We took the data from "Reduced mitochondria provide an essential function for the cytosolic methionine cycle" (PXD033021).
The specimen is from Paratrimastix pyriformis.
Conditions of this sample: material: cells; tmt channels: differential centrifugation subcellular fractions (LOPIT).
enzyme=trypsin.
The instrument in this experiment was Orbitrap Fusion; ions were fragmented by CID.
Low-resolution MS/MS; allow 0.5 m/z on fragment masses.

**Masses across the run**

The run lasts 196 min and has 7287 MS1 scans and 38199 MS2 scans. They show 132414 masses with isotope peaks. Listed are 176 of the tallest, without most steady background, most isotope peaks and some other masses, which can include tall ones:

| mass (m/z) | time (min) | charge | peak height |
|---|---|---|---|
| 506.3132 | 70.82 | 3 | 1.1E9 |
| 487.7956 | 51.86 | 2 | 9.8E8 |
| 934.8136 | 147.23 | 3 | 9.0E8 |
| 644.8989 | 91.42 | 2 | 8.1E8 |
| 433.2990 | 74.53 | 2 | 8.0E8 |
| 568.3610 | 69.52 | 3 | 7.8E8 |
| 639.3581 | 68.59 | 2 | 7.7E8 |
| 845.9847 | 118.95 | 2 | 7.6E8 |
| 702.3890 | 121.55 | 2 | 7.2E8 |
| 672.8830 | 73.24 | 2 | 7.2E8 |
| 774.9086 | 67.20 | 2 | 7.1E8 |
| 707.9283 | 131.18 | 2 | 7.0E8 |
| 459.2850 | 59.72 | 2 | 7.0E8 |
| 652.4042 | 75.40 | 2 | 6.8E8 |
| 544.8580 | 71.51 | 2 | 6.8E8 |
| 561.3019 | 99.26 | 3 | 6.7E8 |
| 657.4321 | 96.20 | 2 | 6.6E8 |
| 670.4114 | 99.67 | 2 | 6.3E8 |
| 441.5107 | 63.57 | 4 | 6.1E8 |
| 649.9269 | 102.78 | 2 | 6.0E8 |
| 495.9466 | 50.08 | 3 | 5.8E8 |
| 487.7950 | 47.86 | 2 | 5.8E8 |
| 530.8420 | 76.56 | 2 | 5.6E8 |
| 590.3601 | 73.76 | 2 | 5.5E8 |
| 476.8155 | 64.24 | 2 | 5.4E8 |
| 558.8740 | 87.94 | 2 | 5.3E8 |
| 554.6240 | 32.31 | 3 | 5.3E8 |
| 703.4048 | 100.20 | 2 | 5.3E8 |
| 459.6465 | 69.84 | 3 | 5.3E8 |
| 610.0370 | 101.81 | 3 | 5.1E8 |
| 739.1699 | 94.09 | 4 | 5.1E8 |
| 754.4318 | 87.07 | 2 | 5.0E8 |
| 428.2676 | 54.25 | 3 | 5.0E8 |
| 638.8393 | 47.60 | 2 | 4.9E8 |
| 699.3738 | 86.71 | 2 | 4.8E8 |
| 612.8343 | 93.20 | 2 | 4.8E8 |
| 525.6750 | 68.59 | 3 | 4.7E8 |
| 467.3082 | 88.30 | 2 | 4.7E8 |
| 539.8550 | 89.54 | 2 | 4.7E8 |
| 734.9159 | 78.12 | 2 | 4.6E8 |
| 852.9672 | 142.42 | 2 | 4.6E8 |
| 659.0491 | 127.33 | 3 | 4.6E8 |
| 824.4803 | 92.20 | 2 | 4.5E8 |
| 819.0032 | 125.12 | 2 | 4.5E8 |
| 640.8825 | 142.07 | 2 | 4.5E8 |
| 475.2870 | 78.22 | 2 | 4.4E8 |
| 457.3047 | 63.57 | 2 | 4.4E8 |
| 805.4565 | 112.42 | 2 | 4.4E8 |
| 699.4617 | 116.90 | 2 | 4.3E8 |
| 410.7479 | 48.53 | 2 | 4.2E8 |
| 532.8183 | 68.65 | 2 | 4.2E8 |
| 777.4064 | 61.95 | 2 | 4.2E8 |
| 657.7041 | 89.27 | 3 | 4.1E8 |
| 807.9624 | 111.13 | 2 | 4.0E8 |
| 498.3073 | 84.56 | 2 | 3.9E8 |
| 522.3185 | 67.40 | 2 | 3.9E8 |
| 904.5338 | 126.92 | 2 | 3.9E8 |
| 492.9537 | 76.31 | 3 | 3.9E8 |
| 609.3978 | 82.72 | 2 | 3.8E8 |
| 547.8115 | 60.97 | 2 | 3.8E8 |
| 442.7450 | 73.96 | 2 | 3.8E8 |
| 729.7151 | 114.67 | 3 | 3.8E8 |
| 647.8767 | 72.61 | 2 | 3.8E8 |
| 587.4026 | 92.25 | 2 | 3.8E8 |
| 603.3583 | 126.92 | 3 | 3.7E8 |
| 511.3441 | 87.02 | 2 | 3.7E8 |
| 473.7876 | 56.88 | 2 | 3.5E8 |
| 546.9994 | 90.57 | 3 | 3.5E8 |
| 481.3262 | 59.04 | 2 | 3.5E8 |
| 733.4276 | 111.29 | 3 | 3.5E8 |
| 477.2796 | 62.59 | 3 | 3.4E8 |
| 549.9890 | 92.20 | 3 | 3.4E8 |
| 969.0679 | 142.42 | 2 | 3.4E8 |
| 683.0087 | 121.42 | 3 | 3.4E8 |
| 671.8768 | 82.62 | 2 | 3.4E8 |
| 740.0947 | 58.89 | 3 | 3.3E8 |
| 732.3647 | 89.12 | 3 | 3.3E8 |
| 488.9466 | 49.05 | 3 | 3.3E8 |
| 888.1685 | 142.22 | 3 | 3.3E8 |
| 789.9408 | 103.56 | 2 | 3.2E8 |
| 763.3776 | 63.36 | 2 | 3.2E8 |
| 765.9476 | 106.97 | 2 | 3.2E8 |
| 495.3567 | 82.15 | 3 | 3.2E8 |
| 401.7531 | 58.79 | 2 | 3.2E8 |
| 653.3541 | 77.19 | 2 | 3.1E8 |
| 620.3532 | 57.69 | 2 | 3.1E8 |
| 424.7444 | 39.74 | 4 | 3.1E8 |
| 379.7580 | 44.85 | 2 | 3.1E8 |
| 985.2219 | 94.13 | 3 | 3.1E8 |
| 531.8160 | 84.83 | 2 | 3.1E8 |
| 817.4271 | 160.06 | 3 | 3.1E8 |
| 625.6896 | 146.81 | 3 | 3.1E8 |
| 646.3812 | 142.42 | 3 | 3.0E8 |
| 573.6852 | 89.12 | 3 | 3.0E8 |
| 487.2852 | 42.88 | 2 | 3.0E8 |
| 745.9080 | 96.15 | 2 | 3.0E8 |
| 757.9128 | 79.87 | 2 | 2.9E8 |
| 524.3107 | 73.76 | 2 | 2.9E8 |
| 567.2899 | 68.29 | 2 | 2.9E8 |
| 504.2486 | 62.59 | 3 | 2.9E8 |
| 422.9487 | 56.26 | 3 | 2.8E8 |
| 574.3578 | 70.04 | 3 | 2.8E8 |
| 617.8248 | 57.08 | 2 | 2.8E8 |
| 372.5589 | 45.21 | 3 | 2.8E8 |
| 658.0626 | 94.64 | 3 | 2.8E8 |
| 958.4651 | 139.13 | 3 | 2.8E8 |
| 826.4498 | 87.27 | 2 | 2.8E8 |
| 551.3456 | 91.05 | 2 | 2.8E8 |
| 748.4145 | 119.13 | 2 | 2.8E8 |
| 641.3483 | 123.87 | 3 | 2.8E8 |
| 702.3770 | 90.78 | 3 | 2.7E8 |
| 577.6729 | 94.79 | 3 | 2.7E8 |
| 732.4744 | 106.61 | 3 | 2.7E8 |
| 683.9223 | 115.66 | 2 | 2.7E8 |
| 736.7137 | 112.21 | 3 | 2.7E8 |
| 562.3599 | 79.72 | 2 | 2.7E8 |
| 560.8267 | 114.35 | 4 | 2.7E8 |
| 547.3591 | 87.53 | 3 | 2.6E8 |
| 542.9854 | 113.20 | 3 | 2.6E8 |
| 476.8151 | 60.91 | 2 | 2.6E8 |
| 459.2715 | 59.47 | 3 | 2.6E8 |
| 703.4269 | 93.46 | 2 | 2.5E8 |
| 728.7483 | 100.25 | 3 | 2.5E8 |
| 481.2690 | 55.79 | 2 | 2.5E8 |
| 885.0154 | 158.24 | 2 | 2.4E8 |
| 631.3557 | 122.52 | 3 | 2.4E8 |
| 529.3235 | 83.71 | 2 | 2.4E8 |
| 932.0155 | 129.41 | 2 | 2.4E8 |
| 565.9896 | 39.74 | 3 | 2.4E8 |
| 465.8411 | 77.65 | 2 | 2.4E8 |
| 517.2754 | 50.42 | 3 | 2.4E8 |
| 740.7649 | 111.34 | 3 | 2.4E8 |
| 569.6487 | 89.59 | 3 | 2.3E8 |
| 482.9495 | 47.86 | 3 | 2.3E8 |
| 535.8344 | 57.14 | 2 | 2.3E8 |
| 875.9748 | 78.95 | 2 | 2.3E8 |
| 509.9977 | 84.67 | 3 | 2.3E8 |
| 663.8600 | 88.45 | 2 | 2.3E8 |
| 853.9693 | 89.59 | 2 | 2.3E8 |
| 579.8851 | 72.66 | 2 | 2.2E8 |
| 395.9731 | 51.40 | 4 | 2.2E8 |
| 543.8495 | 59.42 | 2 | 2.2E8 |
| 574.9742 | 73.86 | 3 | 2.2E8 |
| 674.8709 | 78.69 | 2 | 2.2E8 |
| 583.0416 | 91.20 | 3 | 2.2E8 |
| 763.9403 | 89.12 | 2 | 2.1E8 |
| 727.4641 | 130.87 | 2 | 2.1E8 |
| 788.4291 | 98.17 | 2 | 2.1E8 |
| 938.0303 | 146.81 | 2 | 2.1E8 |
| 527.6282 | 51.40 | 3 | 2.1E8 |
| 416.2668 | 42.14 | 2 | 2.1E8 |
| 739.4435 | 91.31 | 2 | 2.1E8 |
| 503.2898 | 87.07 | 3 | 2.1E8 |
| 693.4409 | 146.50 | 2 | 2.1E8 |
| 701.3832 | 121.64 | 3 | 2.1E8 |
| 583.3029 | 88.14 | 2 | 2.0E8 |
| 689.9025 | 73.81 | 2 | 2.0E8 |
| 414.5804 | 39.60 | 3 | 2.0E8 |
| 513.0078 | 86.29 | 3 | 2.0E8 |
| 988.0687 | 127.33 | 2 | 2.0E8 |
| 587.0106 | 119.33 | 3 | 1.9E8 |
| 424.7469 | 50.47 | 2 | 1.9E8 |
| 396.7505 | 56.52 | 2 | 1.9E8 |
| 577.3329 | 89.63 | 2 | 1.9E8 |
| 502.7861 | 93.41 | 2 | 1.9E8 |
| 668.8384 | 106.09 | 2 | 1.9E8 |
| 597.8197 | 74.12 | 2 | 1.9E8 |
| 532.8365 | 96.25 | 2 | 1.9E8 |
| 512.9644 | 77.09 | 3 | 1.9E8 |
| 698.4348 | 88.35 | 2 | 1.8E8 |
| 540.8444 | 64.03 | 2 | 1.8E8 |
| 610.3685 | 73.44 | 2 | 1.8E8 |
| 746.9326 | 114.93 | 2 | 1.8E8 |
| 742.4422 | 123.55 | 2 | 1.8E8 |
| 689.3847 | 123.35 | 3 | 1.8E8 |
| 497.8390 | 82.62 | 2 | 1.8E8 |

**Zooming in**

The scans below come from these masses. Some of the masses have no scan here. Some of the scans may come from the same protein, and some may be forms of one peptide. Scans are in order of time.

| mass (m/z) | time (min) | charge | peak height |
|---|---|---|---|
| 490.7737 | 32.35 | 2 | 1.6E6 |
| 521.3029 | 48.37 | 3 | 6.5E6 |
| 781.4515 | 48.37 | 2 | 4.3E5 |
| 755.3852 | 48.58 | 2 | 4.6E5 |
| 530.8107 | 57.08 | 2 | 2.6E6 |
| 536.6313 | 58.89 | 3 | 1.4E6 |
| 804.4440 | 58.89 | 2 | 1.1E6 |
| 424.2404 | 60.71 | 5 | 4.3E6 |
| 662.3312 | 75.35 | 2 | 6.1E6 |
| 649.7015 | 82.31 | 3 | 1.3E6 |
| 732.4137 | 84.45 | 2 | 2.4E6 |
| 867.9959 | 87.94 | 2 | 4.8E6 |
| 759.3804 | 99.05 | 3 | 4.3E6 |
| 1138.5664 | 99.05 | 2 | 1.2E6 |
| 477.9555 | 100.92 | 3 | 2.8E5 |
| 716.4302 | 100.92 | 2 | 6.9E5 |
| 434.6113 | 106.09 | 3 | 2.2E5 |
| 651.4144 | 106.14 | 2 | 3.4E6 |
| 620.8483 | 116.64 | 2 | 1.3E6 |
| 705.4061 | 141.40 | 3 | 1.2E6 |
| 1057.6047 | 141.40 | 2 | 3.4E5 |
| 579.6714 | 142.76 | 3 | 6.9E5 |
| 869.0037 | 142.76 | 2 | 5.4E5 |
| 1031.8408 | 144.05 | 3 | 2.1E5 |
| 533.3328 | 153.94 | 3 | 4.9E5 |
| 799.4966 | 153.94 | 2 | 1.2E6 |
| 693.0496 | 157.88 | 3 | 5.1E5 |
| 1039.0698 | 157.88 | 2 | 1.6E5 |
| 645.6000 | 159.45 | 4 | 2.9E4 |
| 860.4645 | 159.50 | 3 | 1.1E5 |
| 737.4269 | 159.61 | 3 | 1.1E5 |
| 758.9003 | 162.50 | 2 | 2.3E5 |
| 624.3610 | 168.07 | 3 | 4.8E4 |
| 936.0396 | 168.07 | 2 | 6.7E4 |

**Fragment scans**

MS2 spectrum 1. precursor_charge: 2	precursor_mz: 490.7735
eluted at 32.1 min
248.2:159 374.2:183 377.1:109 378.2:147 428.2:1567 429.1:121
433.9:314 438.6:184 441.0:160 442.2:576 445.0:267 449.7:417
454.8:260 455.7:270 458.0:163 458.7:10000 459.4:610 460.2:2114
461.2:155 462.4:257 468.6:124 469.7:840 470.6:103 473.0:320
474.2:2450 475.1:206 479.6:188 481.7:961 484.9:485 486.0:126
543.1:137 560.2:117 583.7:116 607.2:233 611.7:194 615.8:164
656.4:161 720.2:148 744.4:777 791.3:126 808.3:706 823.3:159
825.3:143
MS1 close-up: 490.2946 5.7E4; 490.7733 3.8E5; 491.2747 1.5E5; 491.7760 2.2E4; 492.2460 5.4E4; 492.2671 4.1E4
Peptide call: no peptide assigned

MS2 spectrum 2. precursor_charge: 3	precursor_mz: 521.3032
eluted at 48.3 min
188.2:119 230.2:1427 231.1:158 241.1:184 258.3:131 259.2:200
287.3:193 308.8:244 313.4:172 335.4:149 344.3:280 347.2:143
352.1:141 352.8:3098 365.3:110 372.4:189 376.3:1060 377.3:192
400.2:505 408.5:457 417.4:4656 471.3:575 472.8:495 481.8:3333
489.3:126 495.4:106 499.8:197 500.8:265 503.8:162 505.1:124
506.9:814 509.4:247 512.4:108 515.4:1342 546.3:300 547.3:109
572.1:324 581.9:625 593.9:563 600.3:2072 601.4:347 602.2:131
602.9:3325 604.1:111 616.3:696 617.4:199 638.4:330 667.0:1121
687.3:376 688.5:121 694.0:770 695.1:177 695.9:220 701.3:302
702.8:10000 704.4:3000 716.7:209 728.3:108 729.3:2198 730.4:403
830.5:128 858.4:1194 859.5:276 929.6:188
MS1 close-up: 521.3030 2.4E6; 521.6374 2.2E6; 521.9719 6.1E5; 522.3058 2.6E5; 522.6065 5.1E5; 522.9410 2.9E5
Peptide call: [TMT6plex]-GIAEEEATRK[TMT6plex] (99%)
Peaks accounted for: 376.3 -> y1, 704.4 -> y4, 352.8 -> y4 2+, 417.4 -> y5 2+, 481.8 -> y6 2+, 546.3 -> y7 2+, 581.9 -> y8 2+, 638.4 -> y9 2+, 400.2 -> b2, 471.3 -> b3, 600.3 -> b4, 729.3 -> b5, 858.4 -> b6, 593.9 -> b9 2+, 616.3 -> y3-NH3, 687.3 -> y4-NH3, 472.8 -> y6-H2O 2+, 506.9 -> b8-H2O 2+, 377.3 -> y1 iso1, 601.4 -> b4 iso1, 617.4 -> y3-NH3 iso1, 688.5 -> y4-NH3 iso1, 730.4 -> b5 iso1, 859.5 -> b6 iso1

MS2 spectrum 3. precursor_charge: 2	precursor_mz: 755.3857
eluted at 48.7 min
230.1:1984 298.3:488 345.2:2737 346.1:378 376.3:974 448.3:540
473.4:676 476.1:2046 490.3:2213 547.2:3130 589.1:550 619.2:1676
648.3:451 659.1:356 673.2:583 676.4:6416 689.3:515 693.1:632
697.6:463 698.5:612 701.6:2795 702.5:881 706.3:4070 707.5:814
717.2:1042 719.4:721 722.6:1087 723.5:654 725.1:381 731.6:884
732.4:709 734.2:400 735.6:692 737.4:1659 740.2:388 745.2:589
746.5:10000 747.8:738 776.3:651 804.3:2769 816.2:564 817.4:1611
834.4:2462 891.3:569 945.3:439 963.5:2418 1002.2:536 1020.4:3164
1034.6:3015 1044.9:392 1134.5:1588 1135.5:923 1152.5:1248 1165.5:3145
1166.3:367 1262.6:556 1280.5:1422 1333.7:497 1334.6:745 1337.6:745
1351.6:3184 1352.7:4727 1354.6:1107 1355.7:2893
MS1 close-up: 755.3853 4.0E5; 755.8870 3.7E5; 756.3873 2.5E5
Peptide call: [TMT6plex]-DMAEQSENK[TMT6plex] (99%)
Peaks accounted for: 376.3 -> y1, 490.3 -> y2, 619.2 -> y3, 706.3 -> y4, 834.4 -> y5, 963.5 -> y6, 1034.6 -> y7, 1165.5 -> y8, 345.2 -> b1, 476.1 -> b2, 547.2 -> b3, 676.4 -> b4, 804.3 -> b5, 891.3 -> b6, 1020.4 -> b7, 1134.5 -> b8, 689.3 -> y4-NH3, 817.4 -> y5-NH3, 448.3 -> a2, 648.3 -> a4, 776.3 -> a5, 746.5 -> precursor-H2O 2+, 707.5 -> y4 iso1, 1135.5 -> b8 iso1

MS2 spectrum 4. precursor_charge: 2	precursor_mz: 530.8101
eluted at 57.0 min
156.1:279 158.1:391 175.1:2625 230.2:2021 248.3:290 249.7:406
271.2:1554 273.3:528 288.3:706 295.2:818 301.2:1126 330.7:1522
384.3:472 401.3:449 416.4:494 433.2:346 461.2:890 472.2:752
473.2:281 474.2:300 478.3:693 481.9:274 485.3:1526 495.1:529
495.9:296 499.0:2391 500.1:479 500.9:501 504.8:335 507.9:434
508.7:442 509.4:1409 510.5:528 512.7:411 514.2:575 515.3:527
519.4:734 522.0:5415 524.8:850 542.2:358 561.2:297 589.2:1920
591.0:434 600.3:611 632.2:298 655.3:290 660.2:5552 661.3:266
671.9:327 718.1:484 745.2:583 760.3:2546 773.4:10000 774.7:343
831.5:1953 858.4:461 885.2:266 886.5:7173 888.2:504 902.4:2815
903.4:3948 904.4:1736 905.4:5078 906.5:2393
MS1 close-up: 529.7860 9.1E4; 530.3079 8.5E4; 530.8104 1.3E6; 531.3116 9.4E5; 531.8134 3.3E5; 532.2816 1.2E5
Peptide call: [TMT6plex]-AC[Carbamidomethyl]QALLR (99%)
Peaks accounted for: 175.1 -> y1, 288.3 -> y2, 401.3 -> y3, 472.2 -> y4, 600.3 -> y5, 760.3 -> y6, 301.2 -> b1, 461.2 -> b2, 589.2 -> b3, 660.2 -> b4, 773.4 -> b5, 886.5 -> b6, 158.1 -> y1-NH3, 384.3 -> y3-NH3, 273.3 -> a1, 433.2 -> a2, 522.0 -> precursor-H2O 2+, 473.2 -> y4 iso1, 661.3 -> b4 iso1

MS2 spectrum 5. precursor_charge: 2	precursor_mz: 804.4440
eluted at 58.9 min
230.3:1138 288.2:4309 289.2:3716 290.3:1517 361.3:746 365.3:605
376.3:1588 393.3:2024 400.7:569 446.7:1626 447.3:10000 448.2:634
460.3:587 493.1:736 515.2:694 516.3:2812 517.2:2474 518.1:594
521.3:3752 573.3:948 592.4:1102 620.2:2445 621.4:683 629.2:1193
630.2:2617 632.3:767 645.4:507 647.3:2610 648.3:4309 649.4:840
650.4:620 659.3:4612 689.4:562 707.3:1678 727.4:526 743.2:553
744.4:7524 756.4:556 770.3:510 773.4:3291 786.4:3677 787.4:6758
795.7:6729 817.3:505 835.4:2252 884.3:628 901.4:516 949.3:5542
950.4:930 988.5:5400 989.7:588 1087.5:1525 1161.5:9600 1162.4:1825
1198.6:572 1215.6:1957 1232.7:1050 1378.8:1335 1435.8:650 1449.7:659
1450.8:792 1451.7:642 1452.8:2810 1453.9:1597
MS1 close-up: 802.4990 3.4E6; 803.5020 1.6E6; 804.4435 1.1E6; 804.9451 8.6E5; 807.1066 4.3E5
Peptide call: [TMT6plex]-YQVSQNPDAK[TMT6plex] (99%)
Peaks accounted for: 376.3 -> y1, 447.3 -> y2, 659.3 -> y4, 773.4 -> y5, 901.4 -> y6, 988.5 -> y7, 1087.5 -> y8, 1215.6 -> y9, 393.3 -> b1, 521.3 -> b2, 620.2 -> b3, 707.3 -> b4, 835.4 -> b5, 949.3 -> b6, 1161.5 -> b8, 1232.7 -> b9, 756.4 -> y5-NH3, 1198.6 -> y9-NH3, 689.4 -> b4-H2O, 817.3 -> b5-H2O, 365.3 -> a1, 493.1 -> a2, 592.4 -> a3, 795.7 -> precursor-H2O 2+, 448.2 -> y2 iso1, 621.4 -> b3 iso1, 950.4 -> b6 iso1, 1162.4 -> b8 iso1

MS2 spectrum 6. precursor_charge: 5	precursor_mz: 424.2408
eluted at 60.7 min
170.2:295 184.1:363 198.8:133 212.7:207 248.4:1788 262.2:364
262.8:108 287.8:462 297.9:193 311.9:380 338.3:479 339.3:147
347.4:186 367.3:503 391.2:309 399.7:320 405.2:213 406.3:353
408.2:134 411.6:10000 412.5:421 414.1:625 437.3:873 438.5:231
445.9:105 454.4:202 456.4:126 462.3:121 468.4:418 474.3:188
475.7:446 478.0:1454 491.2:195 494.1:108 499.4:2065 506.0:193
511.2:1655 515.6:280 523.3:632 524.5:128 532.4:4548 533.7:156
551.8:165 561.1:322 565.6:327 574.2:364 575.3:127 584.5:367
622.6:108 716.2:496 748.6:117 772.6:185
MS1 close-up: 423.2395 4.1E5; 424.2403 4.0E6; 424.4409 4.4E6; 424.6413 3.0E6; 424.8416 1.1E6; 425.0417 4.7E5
Peptide call: unidentified

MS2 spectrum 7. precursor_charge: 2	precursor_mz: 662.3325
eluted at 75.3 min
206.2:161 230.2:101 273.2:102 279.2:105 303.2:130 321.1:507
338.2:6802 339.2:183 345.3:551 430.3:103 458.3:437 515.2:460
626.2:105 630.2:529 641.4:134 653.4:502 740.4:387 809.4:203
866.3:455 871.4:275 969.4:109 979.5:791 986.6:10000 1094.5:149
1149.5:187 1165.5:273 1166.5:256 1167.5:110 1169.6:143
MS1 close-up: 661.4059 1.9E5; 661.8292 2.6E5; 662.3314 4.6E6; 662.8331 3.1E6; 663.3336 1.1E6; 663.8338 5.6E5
Peptide call: [TMT6plex]-DLGPQMDYR (99%)
Peaks accounted for: 338.2 -> y2, 809.4 -> y6, 866.3 -> y7, 979.5 -> y8, 345.3 -> b1, 458.3 -> b2, 515.2 -> b3, 740.4 -> b5, 871.4 -> b6, 986.6 -> b7, 1149.5 -> b8, 321.1 -> y2-NH3, 430.3 -> a2, 653.4 -> precursor-H2O 2+

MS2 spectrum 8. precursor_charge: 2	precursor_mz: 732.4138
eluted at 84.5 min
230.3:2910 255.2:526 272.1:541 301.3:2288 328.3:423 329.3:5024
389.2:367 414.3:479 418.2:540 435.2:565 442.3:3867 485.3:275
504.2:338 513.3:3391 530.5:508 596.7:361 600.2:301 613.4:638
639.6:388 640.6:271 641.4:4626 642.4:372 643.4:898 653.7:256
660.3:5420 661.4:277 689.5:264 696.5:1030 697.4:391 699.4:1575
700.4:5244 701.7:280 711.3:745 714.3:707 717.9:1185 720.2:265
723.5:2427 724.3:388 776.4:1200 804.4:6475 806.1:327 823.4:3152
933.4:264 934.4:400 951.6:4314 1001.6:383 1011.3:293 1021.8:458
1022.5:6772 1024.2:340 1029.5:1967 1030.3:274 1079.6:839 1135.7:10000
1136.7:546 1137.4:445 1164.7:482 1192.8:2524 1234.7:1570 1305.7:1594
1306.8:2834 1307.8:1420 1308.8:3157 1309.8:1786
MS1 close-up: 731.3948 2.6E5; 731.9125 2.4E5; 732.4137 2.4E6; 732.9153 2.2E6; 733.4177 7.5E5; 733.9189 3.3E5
Peptide call: [TMT6plex]-VLAQYPQYPR (99%)
Peaks accounted for: 272.1 -> y2, 435.2 -> y3, 660.3 -> y5, 823.4 -> y6, 951.6 -> y7, 1022.5 -> y8, 1135.7 -> y9, 329.3 -> b1, 442.3 -> b2, 513.3 -> b3, 641.4 -> b4, 804.4 -> b5, 1029.5 -> b7, 1192.8 -> b8, 255.2 -> y2-NH3, 418.2 -> y3-NH3, 643.4 -> y5-NH3, 933.4 -> y7-H2O, 934.4 -> y7-NH3, 301.3 -> a1, 414.3 -> a2, 485.3 -> a3, 613.4 -> a4, 776.4 -> a5, 1001.6 -> a7, 1164.7 -> a8, 723.5 -> precursor-H2O 2+, 661.4 -> y5 iso1, 1030.3 -> b7 iso1, 1136.7 -> y9 iso1

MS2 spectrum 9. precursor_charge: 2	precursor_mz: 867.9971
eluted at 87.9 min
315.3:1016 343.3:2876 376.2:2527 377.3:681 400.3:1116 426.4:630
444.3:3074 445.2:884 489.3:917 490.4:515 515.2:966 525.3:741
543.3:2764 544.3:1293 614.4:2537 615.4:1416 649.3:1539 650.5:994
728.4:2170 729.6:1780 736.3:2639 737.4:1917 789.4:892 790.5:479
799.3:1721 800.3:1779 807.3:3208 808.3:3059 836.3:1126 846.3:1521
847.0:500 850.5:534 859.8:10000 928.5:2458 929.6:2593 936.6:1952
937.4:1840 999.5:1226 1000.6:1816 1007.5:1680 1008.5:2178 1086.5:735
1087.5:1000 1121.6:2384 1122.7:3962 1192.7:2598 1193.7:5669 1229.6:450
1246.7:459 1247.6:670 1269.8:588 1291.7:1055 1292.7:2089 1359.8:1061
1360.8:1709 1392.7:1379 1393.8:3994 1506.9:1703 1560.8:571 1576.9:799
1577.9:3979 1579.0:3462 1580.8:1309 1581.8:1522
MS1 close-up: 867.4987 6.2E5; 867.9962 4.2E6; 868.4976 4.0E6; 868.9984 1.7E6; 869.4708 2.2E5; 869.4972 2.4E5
Peptide call: [TMT6plex]-LTVANAEASC[Carbamidomethyl]IK[TMT6plex] (99%)
Peaks accounted for: 376.2 -> y1, 489.3 -> y2, 649.3 -> y3, 736.3 -> y4, 807.3 -> y5, 936.6 -> y6, 1007.5 -> y7, 1121.6 -> y8, 1192.7 -> y9, 1291.7 -> y10, 1392.7 -> y11, 343.3 -> b1, 444.3 -> b2, 543.3 -> b3, 614.4 -> b4, 728.4 -> b5, 799.3 -> b6, 928.5 -> b7, 999.5 -> b8, 1086.5 -> b9, 1246.7 -> b10, 1359.8 -> b11, 789.4 -> y5-H2O, 426.4 -> b2-H2O, 525.3 -> b3-H2O, 1229.6 -> b10-NH3, 315.3 -> a1, 515.2 -> a3, 377.3 -> y1 iso1, 445.2 -> b2 iso1, 544.3 -> b3 iso1

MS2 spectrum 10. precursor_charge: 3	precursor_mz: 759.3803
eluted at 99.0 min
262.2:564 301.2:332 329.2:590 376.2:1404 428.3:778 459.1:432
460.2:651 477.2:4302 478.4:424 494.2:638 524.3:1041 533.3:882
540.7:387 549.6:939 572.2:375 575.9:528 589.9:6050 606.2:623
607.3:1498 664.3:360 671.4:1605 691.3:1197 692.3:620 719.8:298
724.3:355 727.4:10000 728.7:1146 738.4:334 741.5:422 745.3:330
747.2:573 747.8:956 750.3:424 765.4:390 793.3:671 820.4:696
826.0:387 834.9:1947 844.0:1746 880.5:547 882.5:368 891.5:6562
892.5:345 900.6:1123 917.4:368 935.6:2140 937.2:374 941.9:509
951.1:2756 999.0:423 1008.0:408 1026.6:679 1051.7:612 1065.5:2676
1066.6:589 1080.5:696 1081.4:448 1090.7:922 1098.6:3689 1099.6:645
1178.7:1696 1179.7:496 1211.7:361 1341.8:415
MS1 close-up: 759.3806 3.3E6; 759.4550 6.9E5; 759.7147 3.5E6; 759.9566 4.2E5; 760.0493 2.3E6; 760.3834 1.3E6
Peptide call: [TMT6plex]-TYIGTDGQIYDETITNSR (99%)
Peaks accounted for: 262.2 -> y2, 376.2 -> y3, 477.2 -> y4, 691.3 -> y6, 820.4 -> y7, 935.6 -> y8, 1098.6 -> y9, 549.6 -> y9 2+, 1211.7 -> y10, 494.2 -> b2, 607.3 -> b3, 664.3 -> b4, 765.4 -> b5, 880.5 -> b6, 1065.5 -> b8, 533.3 -> b8 2+, 1178.7 -> b9, 589.9 -> b9 2+, 1341.8 -> b10, 671.4 -> b10 2+, 728.7 -> b11 2+, 844.0 -> b13 2+, 900.6 -> b14 2+, 951.1 -> b15 2+, 1008.0 -> b16 2+, 1051.7 -> b17 2+, 572.2 -> y5-H2O, 917.4 -> y8-H2O, 1080.5 -> y9-H2O, 834.9 -> b13-H2O 2+, 891.5 -> b14-H2O 2+, 747.8 -> y13-NH3 2+ or y13-H2O 2+, 478.4 -> y4 iso1, 692.3 -> y6 iso1, 1066.6 -> b8 iso1, 1081.4 -> y9-H2O iso1, 1099.6 -> y9 iso1, 1179.7 -> b9 iso1

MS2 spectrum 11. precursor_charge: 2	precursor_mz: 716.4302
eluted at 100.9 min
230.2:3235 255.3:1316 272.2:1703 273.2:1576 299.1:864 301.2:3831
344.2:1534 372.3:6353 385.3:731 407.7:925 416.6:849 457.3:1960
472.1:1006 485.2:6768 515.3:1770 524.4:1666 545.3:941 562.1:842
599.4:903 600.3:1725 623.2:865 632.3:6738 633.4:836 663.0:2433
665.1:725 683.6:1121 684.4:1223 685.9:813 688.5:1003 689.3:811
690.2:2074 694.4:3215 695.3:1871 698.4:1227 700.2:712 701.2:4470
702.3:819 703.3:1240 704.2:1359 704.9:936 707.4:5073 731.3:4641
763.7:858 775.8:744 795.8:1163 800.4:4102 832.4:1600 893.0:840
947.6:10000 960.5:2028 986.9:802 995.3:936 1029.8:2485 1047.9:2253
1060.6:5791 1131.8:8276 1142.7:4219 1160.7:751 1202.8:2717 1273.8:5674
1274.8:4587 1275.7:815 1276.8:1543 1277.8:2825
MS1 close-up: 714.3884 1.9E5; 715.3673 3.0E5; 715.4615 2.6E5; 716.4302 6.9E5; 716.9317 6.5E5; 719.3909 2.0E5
Peptide call: [TMT6plex]-AAIFVTQSIPR (99%)
Peaks accounted for: 272.2 -> y2, 385.3 -> y3, 472.1 -> y4, 600.3 -> y5, 701.2 -> y6, 800.4 -> y7, 947.6 -> y8, 1060.6 -> y9, 1131.8 -> y10, 301.2 -> b1, 372.3 -> b2, 485.2 -> b3, 632.3 -> b4, 731.3 -> b5, 832.4 -> b6, 960.5 -> b7, 1160.7 -> b9, 684.4 -> y6-NH3, 1142.7 -> b9-H2O, 344.2 -> a2, 457.3 -> a3, 707.4 -> precursor-H2O 2+, 633.4 -> b4 iso1, 702.3 -> y6 iso1

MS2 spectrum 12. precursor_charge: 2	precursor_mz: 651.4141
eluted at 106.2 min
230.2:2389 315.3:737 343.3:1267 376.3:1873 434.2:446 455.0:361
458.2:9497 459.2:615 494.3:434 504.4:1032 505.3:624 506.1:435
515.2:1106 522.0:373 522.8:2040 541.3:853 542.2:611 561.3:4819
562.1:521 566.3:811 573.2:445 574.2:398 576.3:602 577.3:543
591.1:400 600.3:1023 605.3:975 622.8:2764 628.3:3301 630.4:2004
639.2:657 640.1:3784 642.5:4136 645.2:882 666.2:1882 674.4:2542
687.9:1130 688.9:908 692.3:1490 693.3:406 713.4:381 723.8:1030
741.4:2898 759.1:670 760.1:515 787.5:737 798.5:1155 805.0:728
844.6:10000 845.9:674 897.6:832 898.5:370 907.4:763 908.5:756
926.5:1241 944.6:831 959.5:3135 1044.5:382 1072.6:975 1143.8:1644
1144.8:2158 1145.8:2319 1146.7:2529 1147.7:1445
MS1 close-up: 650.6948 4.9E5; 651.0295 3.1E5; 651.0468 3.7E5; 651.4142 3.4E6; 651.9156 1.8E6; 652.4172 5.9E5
Peptide call: [TMT6plex]-LDGLLGQK[TMT6plex] (99%)
Peaks accounted for: 376.3 -> y1, 504.4 -> y2, 561.3 -> y3, 674.4 -> y4, 787.5 -> y5, 844.6 -> y6, 959.5 -> y7, 343.3 -> b1, 458.2 -> b2, 515.2 -> b3, 628.3 -> b4, 741.4 -> b5, 798.5 -> b6, 926.5 -> b7, 315.3 -> a1, 600.3 -> a4, 713.4 -> a5, 642.5 -> precursor-H2O 2+, 459.2 -> b2 iso1, 562.1 -> y3 iso1

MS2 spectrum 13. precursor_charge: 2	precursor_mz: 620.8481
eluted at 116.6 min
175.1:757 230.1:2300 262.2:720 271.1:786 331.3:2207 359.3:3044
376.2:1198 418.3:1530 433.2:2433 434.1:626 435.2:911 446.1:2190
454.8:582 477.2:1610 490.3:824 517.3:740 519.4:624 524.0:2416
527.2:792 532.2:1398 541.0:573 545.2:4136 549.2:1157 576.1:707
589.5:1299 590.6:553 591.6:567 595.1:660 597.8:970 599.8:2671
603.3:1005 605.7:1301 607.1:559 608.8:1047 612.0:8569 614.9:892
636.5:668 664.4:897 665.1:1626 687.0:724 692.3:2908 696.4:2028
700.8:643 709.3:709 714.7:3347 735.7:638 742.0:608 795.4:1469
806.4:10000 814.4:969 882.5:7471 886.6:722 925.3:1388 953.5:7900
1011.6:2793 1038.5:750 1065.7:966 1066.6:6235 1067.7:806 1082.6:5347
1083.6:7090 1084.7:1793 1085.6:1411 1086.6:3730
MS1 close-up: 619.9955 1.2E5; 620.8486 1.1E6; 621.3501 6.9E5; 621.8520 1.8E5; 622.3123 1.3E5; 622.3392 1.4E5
Peptide call: [TMT6plex]-ESVFNFLR (99%)
Peaks accounted for: 175.1 -> y1, 435.2 -> y3, 549.2 -> y4, 696.4 -> y5, 795.4 -> y6, 882.5 -> y7, 359.3 -> b1, 446.1 -> b2, 545.2 -> b3, 692.3 -> b4, 806.4 -> b5, 953.5 -> b6, 1066.6 -> b7, 271.1 -> y2-NH3, 527.2 -> b3-H2O, 331.3 -> a1, 517.3 -> a3, 664.4 -> a4, 1038.5 -> a7, 418.3 -> a2 or y3-NH3, 612.0 -> precursor-H2O 2+, 1067.7 -> b7 iso1

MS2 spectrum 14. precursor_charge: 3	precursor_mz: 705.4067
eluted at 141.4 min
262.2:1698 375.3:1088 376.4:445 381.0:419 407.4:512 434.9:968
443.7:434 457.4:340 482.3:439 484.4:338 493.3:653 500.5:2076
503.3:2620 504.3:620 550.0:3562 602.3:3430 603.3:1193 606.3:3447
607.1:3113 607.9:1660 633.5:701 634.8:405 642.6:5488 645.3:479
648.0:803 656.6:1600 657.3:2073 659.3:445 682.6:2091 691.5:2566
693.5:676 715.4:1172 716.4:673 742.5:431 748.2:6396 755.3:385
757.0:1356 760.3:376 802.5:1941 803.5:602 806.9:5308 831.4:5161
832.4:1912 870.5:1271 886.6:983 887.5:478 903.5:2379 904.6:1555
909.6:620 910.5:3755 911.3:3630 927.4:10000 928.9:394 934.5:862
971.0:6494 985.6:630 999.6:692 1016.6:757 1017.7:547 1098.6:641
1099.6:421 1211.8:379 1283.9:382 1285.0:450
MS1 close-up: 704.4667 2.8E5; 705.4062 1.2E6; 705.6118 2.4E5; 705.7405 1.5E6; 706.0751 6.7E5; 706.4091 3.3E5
Peptide call: [TMT6plex]-GVASDTAPGLITSIVQLSR (99%)
Peaks accounted for: 262.2 -> y2, 375.3 -> y3, 503.3 -> y4, 602.3 -> y5, 715.4 -> y6, 802.5 -> y7, 903.5 -> y8, 1016.6 -> y9, 1283.9 -> y12, 642.6 -> y12 2+, 457.4 -> b3, 659.3 -> b5, 760.3 -> b6, 831.4 -> b7, 985.6 -> b9, 493.3 -> b9 2+, 1098.6 -> b10, 550.0 -> b10 2+, 1211.8 -> b11, 606.3 -> b11 2+, 657.3 -> b12 2+, 757.0 -> b14 2+, 806.9 -> b15 2+, 870.5 -> b16 2+, 927.4 -> b17 2+, 971.0 -> b18 2+, 886.6 -> y8-NH3, 999.6 -> y9-NH3, 633.5 -> y12-H2O 2+, 910.5 -> b8-H2O, 484.4 -> b9-H2O 2+, 648.0 -> b12-H2O 2+, 691.5 -> b13-H2O 2+, 748.2 -> b14-H2O 2+, 504.3 -> y4 iso1, 603.3 -> y5 iso1, 716.4 -> y6 iso1, 803.5 -> y7 iso1, 832.4 -> b7 iso1, 887.5 -> y8-NH3 iso1, 904.6 -> y8 iso1, 1017.7 -> y9 iso1, 1099.6 -> b10 iso1

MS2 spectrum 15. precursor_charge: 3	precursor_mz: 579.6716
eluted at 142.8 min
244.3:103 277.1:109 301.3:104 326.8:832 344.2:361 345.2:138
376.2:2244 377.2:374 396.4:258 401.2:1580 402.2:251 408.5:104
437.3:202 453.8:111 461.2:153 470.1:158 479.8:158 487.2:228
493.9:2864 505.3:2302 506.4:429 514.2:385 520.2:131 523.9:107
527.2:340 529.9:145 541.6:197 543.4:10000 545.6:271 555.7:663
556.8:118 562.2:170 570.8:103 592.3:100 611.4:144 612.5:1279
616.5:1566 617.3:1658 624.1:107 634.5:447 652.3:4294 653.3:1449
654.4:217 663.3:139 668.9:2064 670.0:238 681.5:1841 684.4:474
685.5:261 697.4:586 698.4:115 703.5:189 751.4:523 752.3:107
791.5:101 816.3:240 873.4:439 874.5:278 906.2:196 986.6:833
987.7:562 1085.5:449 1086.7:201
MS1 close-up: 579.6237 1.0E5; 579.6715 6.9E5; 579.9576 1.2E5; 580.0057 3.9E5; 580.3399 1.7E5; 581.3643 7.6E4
Peptide call: [TMT6plex]-AWESLGLVFEK[TMT6plex] (99%)
Peaks accounted for: 376.2 -> y1, 505.3 -> y2, 652.3 -> y3, 326.8 -> y3 2+, 751.4 -> y4, 816.3 -> b5, 873.4 -> b6, 437.3 -> b6 2+, 986.6 -> b7, 493.9 -> b7 2+, 1085.5 -> b8, 543.4 -> b8 2+, 681.5 -> b10 2+, 377.2 -> y1 iso1, 506.4 -> y2 iso1, 653.3 -> y3 iso1, 752.3 -> y4 iso1, 874.5 -> b6 iso1, 987.7 -> b7 iso1, 1086.7 -> b8 iso1

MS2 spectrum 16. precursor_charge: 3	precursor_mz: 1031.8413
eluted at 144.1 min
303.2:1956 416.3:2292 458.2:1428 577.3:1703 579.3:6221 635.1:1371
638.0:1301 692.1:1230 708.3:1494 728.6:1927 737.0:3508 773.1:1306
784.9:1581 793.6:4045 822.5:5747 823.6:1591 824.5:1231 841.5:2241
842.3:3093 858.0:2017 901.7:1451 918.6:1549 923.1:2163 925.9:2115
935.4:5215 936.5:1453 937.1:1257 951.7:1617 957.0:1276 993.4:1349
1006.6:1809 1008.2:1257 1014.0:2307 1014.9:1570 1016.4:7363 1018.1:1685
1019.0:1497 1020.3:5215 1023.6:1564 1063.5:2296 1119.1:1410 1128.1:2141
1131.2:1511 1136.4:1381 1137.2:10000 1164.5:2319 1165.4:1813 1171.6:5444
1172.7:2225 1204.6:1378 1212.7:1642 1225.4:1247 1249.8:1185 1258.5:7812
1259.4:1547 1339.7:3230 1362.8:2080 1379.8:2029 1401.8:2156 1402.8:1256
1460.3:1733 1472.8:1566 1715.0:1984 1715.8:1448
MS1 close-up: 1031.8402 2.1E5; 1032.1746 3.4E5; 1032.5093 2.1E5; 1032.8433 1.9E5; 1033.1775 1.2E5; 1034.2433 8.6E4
Peptide call: [TMT6plex]-EVFGNM[Oxidation]TFTEALESQTQINEYLQR (99%)
Peaks accounted for: 303.2 -> y2, 416.3 -> y3, 579.3 -> y4, 708.3 -> y5, 822.5 -> y6, 935.4 -> y7, 1063.5 -> y8, 1164.5 -> y9, 1379.8 -> y11, 458.2 -> b2, 1171.6 -> b8, 1401.8 -> b10, 1472.8 -> b11, 737.0 -> b11 2+, 793.6 -> b12 2+, 1715.0 -> b13, 858.0 -> b13 2+, 901.7 -> b14 2+, 1016.4 -> b16 2+, 1136.4 -> b18 2+, 1258.5 -> b20 2+, 1339.7 -> b21 2+, 1460.3 -> b23 2+, 577.3 -> a3, 823.6 -> y6 iso1, 936.5 -> y7 iso1, 1165.4 -> y9 iso1, 1172.7 -> b8 iso1, 1402.8 -> b10 iso1, 1715.8 -> b13 iso1

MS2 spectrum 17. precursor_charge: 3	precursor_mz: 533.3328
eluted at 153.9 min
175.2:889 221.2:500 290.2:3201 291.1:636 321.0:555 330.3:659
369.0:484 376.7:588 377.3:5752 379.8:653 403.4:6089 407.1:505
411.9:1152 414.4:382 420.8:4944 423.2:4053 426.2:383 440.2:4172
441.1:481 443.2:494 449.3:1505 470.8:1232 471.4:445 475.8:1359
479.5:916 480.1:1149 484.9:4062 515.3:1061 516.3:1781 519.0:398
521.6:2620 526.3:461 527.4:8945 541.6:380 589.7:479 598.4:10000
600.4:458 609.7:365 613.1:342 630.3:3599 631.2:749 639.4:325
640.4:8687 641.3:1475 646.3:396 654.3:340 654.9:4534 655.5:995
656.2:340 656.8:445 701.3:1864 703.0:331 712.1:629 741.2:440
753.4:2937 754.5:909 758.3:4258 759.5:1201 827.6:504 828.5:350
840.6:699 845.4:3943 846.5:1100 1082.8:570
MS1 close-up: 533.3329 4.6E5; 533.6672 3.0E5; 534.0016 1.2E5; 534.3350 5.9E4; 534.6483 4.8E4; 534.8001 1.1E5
Peptide call: [TMT6plex]-LALLLSGANILDR (99%)
Peaks accounted for: 175.2 -> y1, 290.2 -> y2, 403.4 -> y3, 516.3 -> y4, 630.3 -> y5, 701.3 -> y6, 758.3 -> y7, 379.8 -> y7 2+, 845.4 -> y8, 423.2 -> y8 2+, 480.1 -> y9 2+, 527.4 -> b3, 640.4 -> b4, 753.4 -> b5, 377.3 -> b5 2+, 840.6 -> b6, 420.8 -> b6 2+, 449.3 -> b7 2+, 484.9 -> b8 2+, 598.4 -> b10 2+, 654.9 -> b11 2+, 470.8 -> y9-H2O 2+, 411.9 -> b6-H2O 2+, 440.2 -> b7-H2O 2+, 475.8 -> b8-H2O 2+, 631.2 -> y5 iso1, 641.3 -> b4 iso1, 754.5 -> b5 iso1, 759.5 -> y7 iso1, 846.5 -> y8 iso1

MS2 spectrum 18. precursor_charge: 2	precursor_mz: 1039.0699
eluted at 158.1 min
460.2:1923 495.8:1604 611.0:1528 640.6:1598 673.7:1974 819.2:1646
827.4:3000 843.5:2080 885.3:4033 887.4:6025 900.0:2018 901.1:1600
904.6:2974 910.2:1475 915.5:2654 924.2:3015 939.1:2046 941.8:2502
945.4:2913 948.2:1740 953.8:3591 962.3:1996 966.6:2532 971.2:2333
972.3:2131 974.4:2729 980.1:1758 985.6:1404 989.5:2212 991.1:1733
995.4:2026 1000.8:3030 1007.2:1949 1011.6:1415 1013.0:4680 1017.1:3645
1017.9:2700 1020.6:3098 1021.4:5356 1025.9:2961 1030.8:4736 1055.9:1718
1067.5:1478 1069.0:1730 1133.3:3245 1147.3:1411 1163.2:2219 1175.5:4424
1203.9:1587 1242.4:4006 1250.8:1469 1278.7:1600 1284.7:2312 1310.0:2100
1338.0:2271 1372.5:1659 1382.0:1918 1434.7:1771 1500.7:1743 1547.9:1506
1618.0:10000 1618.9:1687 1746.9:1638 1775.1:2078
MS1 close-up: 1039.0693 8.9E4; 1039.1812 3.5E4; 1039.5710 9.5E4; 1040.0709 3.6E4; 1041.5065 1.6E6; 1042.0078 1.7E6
Peptide call: [TMT6plex]-TEPNMLTSFLAGGILAGR (90%)
Peaks accounted for: 827.4 -> y9, 974.4 -> y10, 1618.0 -> y16, 1746.9 -> y17, 460.2 -> b2, 915.5 -> b6, 1250.8 -> b9, 1434.7 -> b11, 1775.1 -> b15, 887.4 -> a6, 1618.9 -> y16 iso1

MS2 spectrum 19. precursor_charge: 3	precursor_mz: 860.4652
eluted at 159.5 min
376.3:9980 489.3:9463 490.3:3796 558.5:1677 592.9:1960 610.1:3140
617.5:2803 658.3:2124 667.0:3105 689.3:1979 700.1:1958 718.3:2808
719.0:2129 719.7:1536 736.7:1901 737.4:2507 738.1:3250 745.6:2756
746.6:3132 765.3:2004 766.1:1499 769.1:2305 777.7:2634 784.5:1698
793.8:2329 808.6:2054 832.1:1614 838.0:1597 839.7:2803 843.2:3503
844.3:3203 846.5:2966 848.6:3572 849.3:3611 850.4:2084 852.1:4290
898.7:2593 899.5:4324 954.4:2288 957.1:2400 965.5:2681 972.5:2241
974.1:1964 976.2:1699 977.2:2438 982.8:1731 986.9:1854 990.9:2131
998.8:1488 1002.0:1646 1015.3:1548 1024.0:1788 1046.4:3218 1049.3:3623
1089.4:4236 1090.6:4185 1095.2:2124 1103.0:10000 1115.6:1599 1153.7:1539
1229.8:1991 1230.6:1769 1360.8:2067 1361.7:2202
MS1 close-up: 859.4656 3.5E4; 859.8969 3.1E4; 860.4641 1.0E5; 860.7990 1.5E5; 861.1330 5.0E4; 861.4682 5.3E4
Peptide call: AAVYEVDDLLSALSNTAQTQLK[TMT6plex] (99%)
Peaks accounted for: 376.3 -> y1, 489.3 -> y2, 617.5 -> y3, 718.3 -> y4, 846.5 -> y5, 667.0 -> y10 2+, 974.1 -> y16 2+, 1024.0 -> y17 2+, 1089.4 -> b10, 1360.8 -> b13, 832.1 -> b16 2+, 1046.4 -> b20 2+, 1103.0 -> b21 2+, 1115.6 -> y8-NH3, 490.3 -> y2 iso1, 1361.7 -> b13 iso1

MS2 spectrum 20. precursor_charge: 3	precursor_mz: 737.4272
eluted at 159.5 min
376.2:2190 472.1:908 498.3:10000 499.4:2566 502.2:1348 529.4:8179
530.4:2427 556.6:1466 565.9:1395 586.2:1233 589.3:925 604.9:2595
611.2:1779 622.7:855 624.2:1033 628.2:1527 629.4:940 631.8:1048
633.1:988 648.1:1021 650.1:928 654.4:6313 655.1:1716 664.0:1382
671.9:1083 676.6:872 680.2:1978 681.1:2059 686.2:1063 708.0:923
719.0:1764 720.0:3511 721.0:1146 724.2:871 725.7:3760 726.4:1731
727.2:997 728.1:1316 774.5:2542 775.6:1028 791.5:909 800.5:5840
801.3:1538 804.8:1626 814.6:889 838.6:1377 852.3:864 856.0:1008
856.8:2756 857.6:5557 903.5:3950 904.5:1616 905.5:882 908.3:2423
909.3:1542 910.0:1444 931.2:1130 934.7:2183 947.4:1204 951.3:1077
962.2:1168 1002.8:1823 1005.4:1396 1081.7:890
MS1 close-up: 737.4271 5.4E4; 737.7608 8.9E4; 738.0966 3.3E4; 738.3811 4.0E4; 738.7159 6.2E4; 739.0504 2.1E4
Peptide call: [TMT6plex]-SLVPPDLEQVEYLPILR (99%)
Peaks accounted for: 498.3 -> y4, 774.5 -> y6, 903.5 -> y7, 565.9 -> y9 2+, 529.4 -> b3, 838.6 -> b6, 604.9 -> b9 2+, 654.4 -> b10 2+, 719.0 -> b11 2+, 800.5 -> b12 2+, 962.2 -> b15 2+, 499.4 -> y4 iso1, 530.4 -> b3 iso1, 775.6 -> y6 iso1, 904.5 -> y7 iso1

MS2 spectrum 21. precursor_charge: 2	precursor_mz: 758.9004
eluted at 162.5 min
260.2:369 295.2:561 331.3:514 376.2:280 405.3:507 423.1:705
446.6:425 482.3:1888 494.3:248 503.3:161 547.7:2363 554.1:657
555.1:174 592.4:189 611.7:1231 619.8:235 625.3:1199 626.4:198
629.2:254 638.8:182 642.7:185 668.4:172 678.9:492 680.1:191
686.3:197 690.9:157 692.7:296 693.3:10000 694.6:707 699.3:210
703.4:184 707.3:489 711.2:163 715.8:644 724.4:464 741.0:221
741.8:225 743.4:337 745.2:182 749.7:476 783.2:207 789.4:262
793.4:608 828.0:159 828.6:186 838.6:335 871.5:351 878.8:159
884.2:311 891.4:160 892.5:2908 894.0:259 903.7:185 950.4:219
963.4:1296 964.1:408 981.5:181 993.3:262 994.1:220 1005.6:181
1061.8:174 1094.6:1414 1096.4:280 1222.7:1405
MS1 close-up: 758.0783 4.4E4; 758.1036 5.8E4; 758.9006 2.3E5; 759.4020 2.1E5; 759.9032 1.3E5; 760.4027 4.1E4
Peptide call: [TMT6plex]-ATDYLVAMQYL (99%)
Peaks accounted for: 295.2 -> y2, 423.1 -> y3, 554.1 -> y4, 625.3 -> y5, 724.4 -> y6, 793.4 -> b5, 892.5 -> b6, 963.4 -> b7, 1094.6 -> b8, 1222.7 -> b9, 707.3 -> y6-NH3, 555.1 -> y4 iso1, 626.4 -> y5 iso1

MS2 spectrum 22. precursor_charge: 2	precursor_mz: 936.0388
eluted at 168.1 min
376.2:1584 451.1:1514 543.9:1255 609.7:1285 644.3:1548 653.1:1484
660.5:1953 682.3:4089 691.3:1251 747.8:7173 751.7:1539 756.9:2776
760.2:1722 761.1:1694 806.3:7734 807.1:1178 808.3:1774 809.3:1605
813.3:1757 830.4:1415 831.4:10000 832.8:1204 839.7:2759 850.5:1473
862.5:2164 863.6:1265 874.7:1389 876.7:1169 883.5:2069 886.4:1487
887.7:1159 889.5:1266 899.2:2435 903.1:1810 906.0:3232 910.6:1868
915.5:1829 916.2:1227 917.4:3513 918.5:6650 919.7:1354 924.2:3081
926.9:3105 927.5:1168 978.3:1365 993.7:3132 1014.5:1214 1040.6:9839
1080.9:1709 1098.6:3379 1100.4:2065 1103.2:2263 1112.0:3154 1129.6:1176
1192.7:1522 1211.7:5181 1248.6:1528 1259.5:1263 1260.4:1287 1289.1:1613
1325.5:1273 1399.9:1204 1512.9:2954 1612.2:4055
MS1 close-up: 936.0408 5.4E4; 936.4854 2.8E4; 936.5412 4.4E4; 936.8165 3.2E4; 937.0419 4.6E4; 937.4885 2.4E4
Relative to scan 14, the neutral mass is about 243.14 Da lighter. The peaks in common include scan 14's b7, b10 and b11. Shifted by that mass: that scan's y8 to 660.5 (y6 here), y12 to 1040.6 (y10 here).
Peptide call: [TMT6plex]-GVASDTAPGLITSIVQL (99%)
Peaks accounted for: 660.5 -> y6, 1040.6 -> y10, 1112.0 -> y11, 831.4 -> b7, 1098.6 -> b10, 1211.7 -> b11, 1399.9 -> b13, 1512.9 -> b14, 1612.2 -> b15, 813.3 -> b7-H2O, 910.6 -> b8-H2O, 926.9 -> precursor-H2O 2+

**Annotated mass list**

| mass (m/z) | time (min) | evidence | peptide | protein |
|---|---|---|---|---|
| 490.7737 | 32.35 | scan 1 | unlabelled | - |
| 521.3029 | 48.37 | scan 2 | [TMT6plex]-GIAEEEATRK[TMT6plex] | SPFH domain/Band 7 family protein (A0ABQ8UNB1) |
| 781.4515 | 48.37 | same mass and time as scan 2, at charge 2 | [TMT6plex]-GIAEEEATRK[TMT6plex] | SPFH domain/Band 7 family protein (A0ABQ8UNB1) |
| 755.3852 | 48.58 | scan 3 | [TMT6plex]-DMAEQSENK[TMT6plex] | SPFH domain/Band 7 family protein (A0ABQ8UNB1) |
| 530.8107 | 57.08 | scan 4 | [TMT6plex]-AC[Carbamidomethyl]QALLR | Tetratricopeptide repeat protein 21B (A0ABQ8UCD6) |
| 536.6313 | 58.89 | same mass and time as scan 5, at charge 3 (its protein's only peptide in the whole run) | [TMT6plex]-YQVSQNPDAK[TMT6plex] | Uncharacterized protein (A0ABQ8UFH3) (rests on one peptide) |
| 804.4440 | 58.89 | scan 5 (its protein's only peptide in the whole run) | [TMT6plex]-YQVSQNPDAK[TMT6plex] | Uncharacterized protein (A0ABQ8UFH3) (rests on one peptide) |
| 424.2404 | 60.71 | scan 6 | unlabelled | - |
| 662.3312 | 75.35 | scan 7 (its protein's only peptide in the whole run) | [TMT6plex]-DLGPQMDYR | Very-long-chain enoyl-CoA reductase (A0ABQ8UJM7) (rests on one peptide) |
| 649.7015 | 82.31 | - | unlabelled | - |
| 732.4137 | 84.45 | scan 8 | [TMT6plex]-VLAQYPQYPR | Tetratricopeptide repeat protein 21B (A0ABQ8UCD6) |
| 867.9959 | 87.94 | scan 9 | [TMT6plex]-LTVANAEASC[Carbamidomethyl]IK[TMT6plex] | Band 7 domain-containing protein (A0ABQ8UQP2) |
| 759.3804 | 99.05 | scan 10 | [TMT6plex]-TYIGTDGQIYDETITNSR | SPFH domain/Band 7 family protein (A0ABQ8UNB1) |
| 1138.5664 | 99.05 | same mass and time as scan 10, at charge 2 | [TMT6plex]-TYIGTDGQIYDETITNSR | SPFH domain/Band 7 family protein (A0ABQ8UNB1) |
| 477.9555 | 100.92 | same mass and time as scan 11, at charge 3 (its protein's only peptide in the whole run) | [TMT6plex]-AAIFVTQSIPR | Palmitoyltransferase (A0ABQ8UM32) (rests on one peptide) |
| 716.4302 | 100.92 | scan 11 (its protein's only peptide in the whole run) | [TMT6plex]-AAIFVTQSIPR | Palmitoyltransferase (A0ABQ8UM32) (rests on one peptide) |
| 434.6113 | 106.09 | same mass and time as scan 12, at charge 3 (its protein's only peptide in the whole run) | [TMT6plex]-LDGLLGQK[TMT6plex] | Kinesin motor domain-containing protein (A0ABQ8UPU2) (rests on one peptide) |
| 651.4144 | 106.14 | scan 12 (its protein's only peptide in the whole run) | [TMT6plex]-LDGLLGQK[TMT6plex] | Kinesin motor domain-containing protein (A0ABQ8UPU2) (rests on one peptide) |
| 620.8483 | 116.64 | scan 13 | [TMT6plex]-ESVFNFLR | SPFH domain/Band 7 family protein (A0ABQ8UNB1) |
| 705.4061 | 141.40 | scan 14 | [TMT6plex]-GVASDTAPGLITSIVQLSR | Late endosomal/lysosomal adaptor and MAPK and MTOR activator 5 (A0ABQ8UMV4) |
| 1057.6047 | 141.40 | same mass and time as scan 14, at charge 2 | [TMT6plex]-GVASDTAPGLITSIVQLSR | Late endosomal/lysosomal adaptor and MAPK and MTOR activator 5 (A0ABQ8UMV4) |
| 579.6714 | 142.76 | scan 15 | [TMT6plex]-AWESLGLVFEK[TMT6plex] | Tetratricopeptide repeat protein 21B (A0ABQ8UCD6) |
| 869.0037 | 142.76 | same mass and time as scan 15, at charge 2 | [TMT6plex]-AWESLGLVFEK[TMT6plex] | Tetratricopeptide repeat protein 21B (A0ABQ8UCD6) |
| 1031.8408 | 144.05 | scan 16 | [TMT6plex]-EVFGNM[Oxidation]TFTEALESQTQINEYLQR | SPFH domain/Band 7 family protein (A0ABQ8UNB1) |
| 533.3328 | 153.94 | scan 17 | [TMT6plex]-LALLLSGANILDR | RRM domain-containing protein (A0ABQ8UV02) |
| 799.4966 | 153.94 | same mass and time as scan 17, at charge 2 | [TMT6plex]-LALLLSGANILDR | RRM domain-containing protein (A0ABQ8UV02) |
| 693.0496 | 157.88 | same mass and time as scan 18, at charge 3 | [TMT6plex]-TEPNMLTSFLAGGILAGR | RRM domain-containing protein (A0ABQ8UV02) |
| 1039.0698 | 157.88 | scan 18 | [TMT6plex]-TEPNMLTSFLAGGILAGR | RRM domain-containing protein (A0ABQ8UV02) |
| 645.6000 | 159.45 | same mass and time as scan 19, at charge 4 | AAVYEVDDLLSALSNTAQTQLK[TMT6plex] | SPFH domain/Band 7 family protein (A0ABQ8UNB1) |
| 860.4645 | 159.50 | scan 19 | AAVYEVDDLLSALSNTAQTQLK[TMT6plex] | SPFH domain/Band 7 family protein (A0ABQ8UNB1) |
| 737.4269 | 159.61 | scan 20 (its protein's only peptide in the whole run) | [TMT6plex]-SLVPPDLEQVEYLPILR | Radial spoke protein 7 (A0ABQ8UDY9) (rests on one peptide) |
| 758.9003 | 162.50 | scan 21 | [TMT6plex]-ATDYLVAMQYL | Band 7 domain-containing protein (A0ABQ8UQP2) |
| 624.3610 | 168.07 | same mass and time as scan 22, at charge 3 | [TMT6plex]-GVASDTAPGLITSIVQL | Late endosomal/lysosomal adaptor and MAPK and MTOR activator 5 (A0ABQ8UMV4) |
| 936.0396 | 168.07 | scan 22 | [TMT6plex]-GVASDTAPGLITSIVQL | Late endosomal/lysosomal adaptor and MAPK and MTOR activator 5 (A0ABQ8UMV4) |

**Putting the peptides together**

- Scans 2, 3, 10, 13, 16 and 19: 6 peptides of SPFH domain/Band 7 family protein (PAPYR_3685, A0ABQ8UNB1). These scans cover residues 71-88, 93-100, 126-171, 241-250 and 299-307 of its 381 residues.
- Scans 4, 8 and 15: 3 peptides of Tetratricopeptide repeat protein 21B (PAPYR_7766, A0ABQ8UCD6). These scans cover residues 31-37, 159-169 and 218-227 of its 248 residues.
- Scans 9 and 21: 2 peptides of Band 7 domain-containing protein (PAPYR_3000, A0ABQ8UQP2). These scans cover residues 282-293 and 306-316 of its 353 residues.
- Scans 14 and 22: 2 peptides of Late endosomal/lysosomal adaptor and MAPK and MTOR activator 5 (PAPYR_3129, A0ABQ8UMV4). These scans cover residues 35-53 of its 91 residues.
- Scans 17 and 18: 2 peptides of RRM domain-containing protein (PAPYR_870, A0ABQ8UV02). These scans cover residues 51-63 and 135-152 of its 432 residues.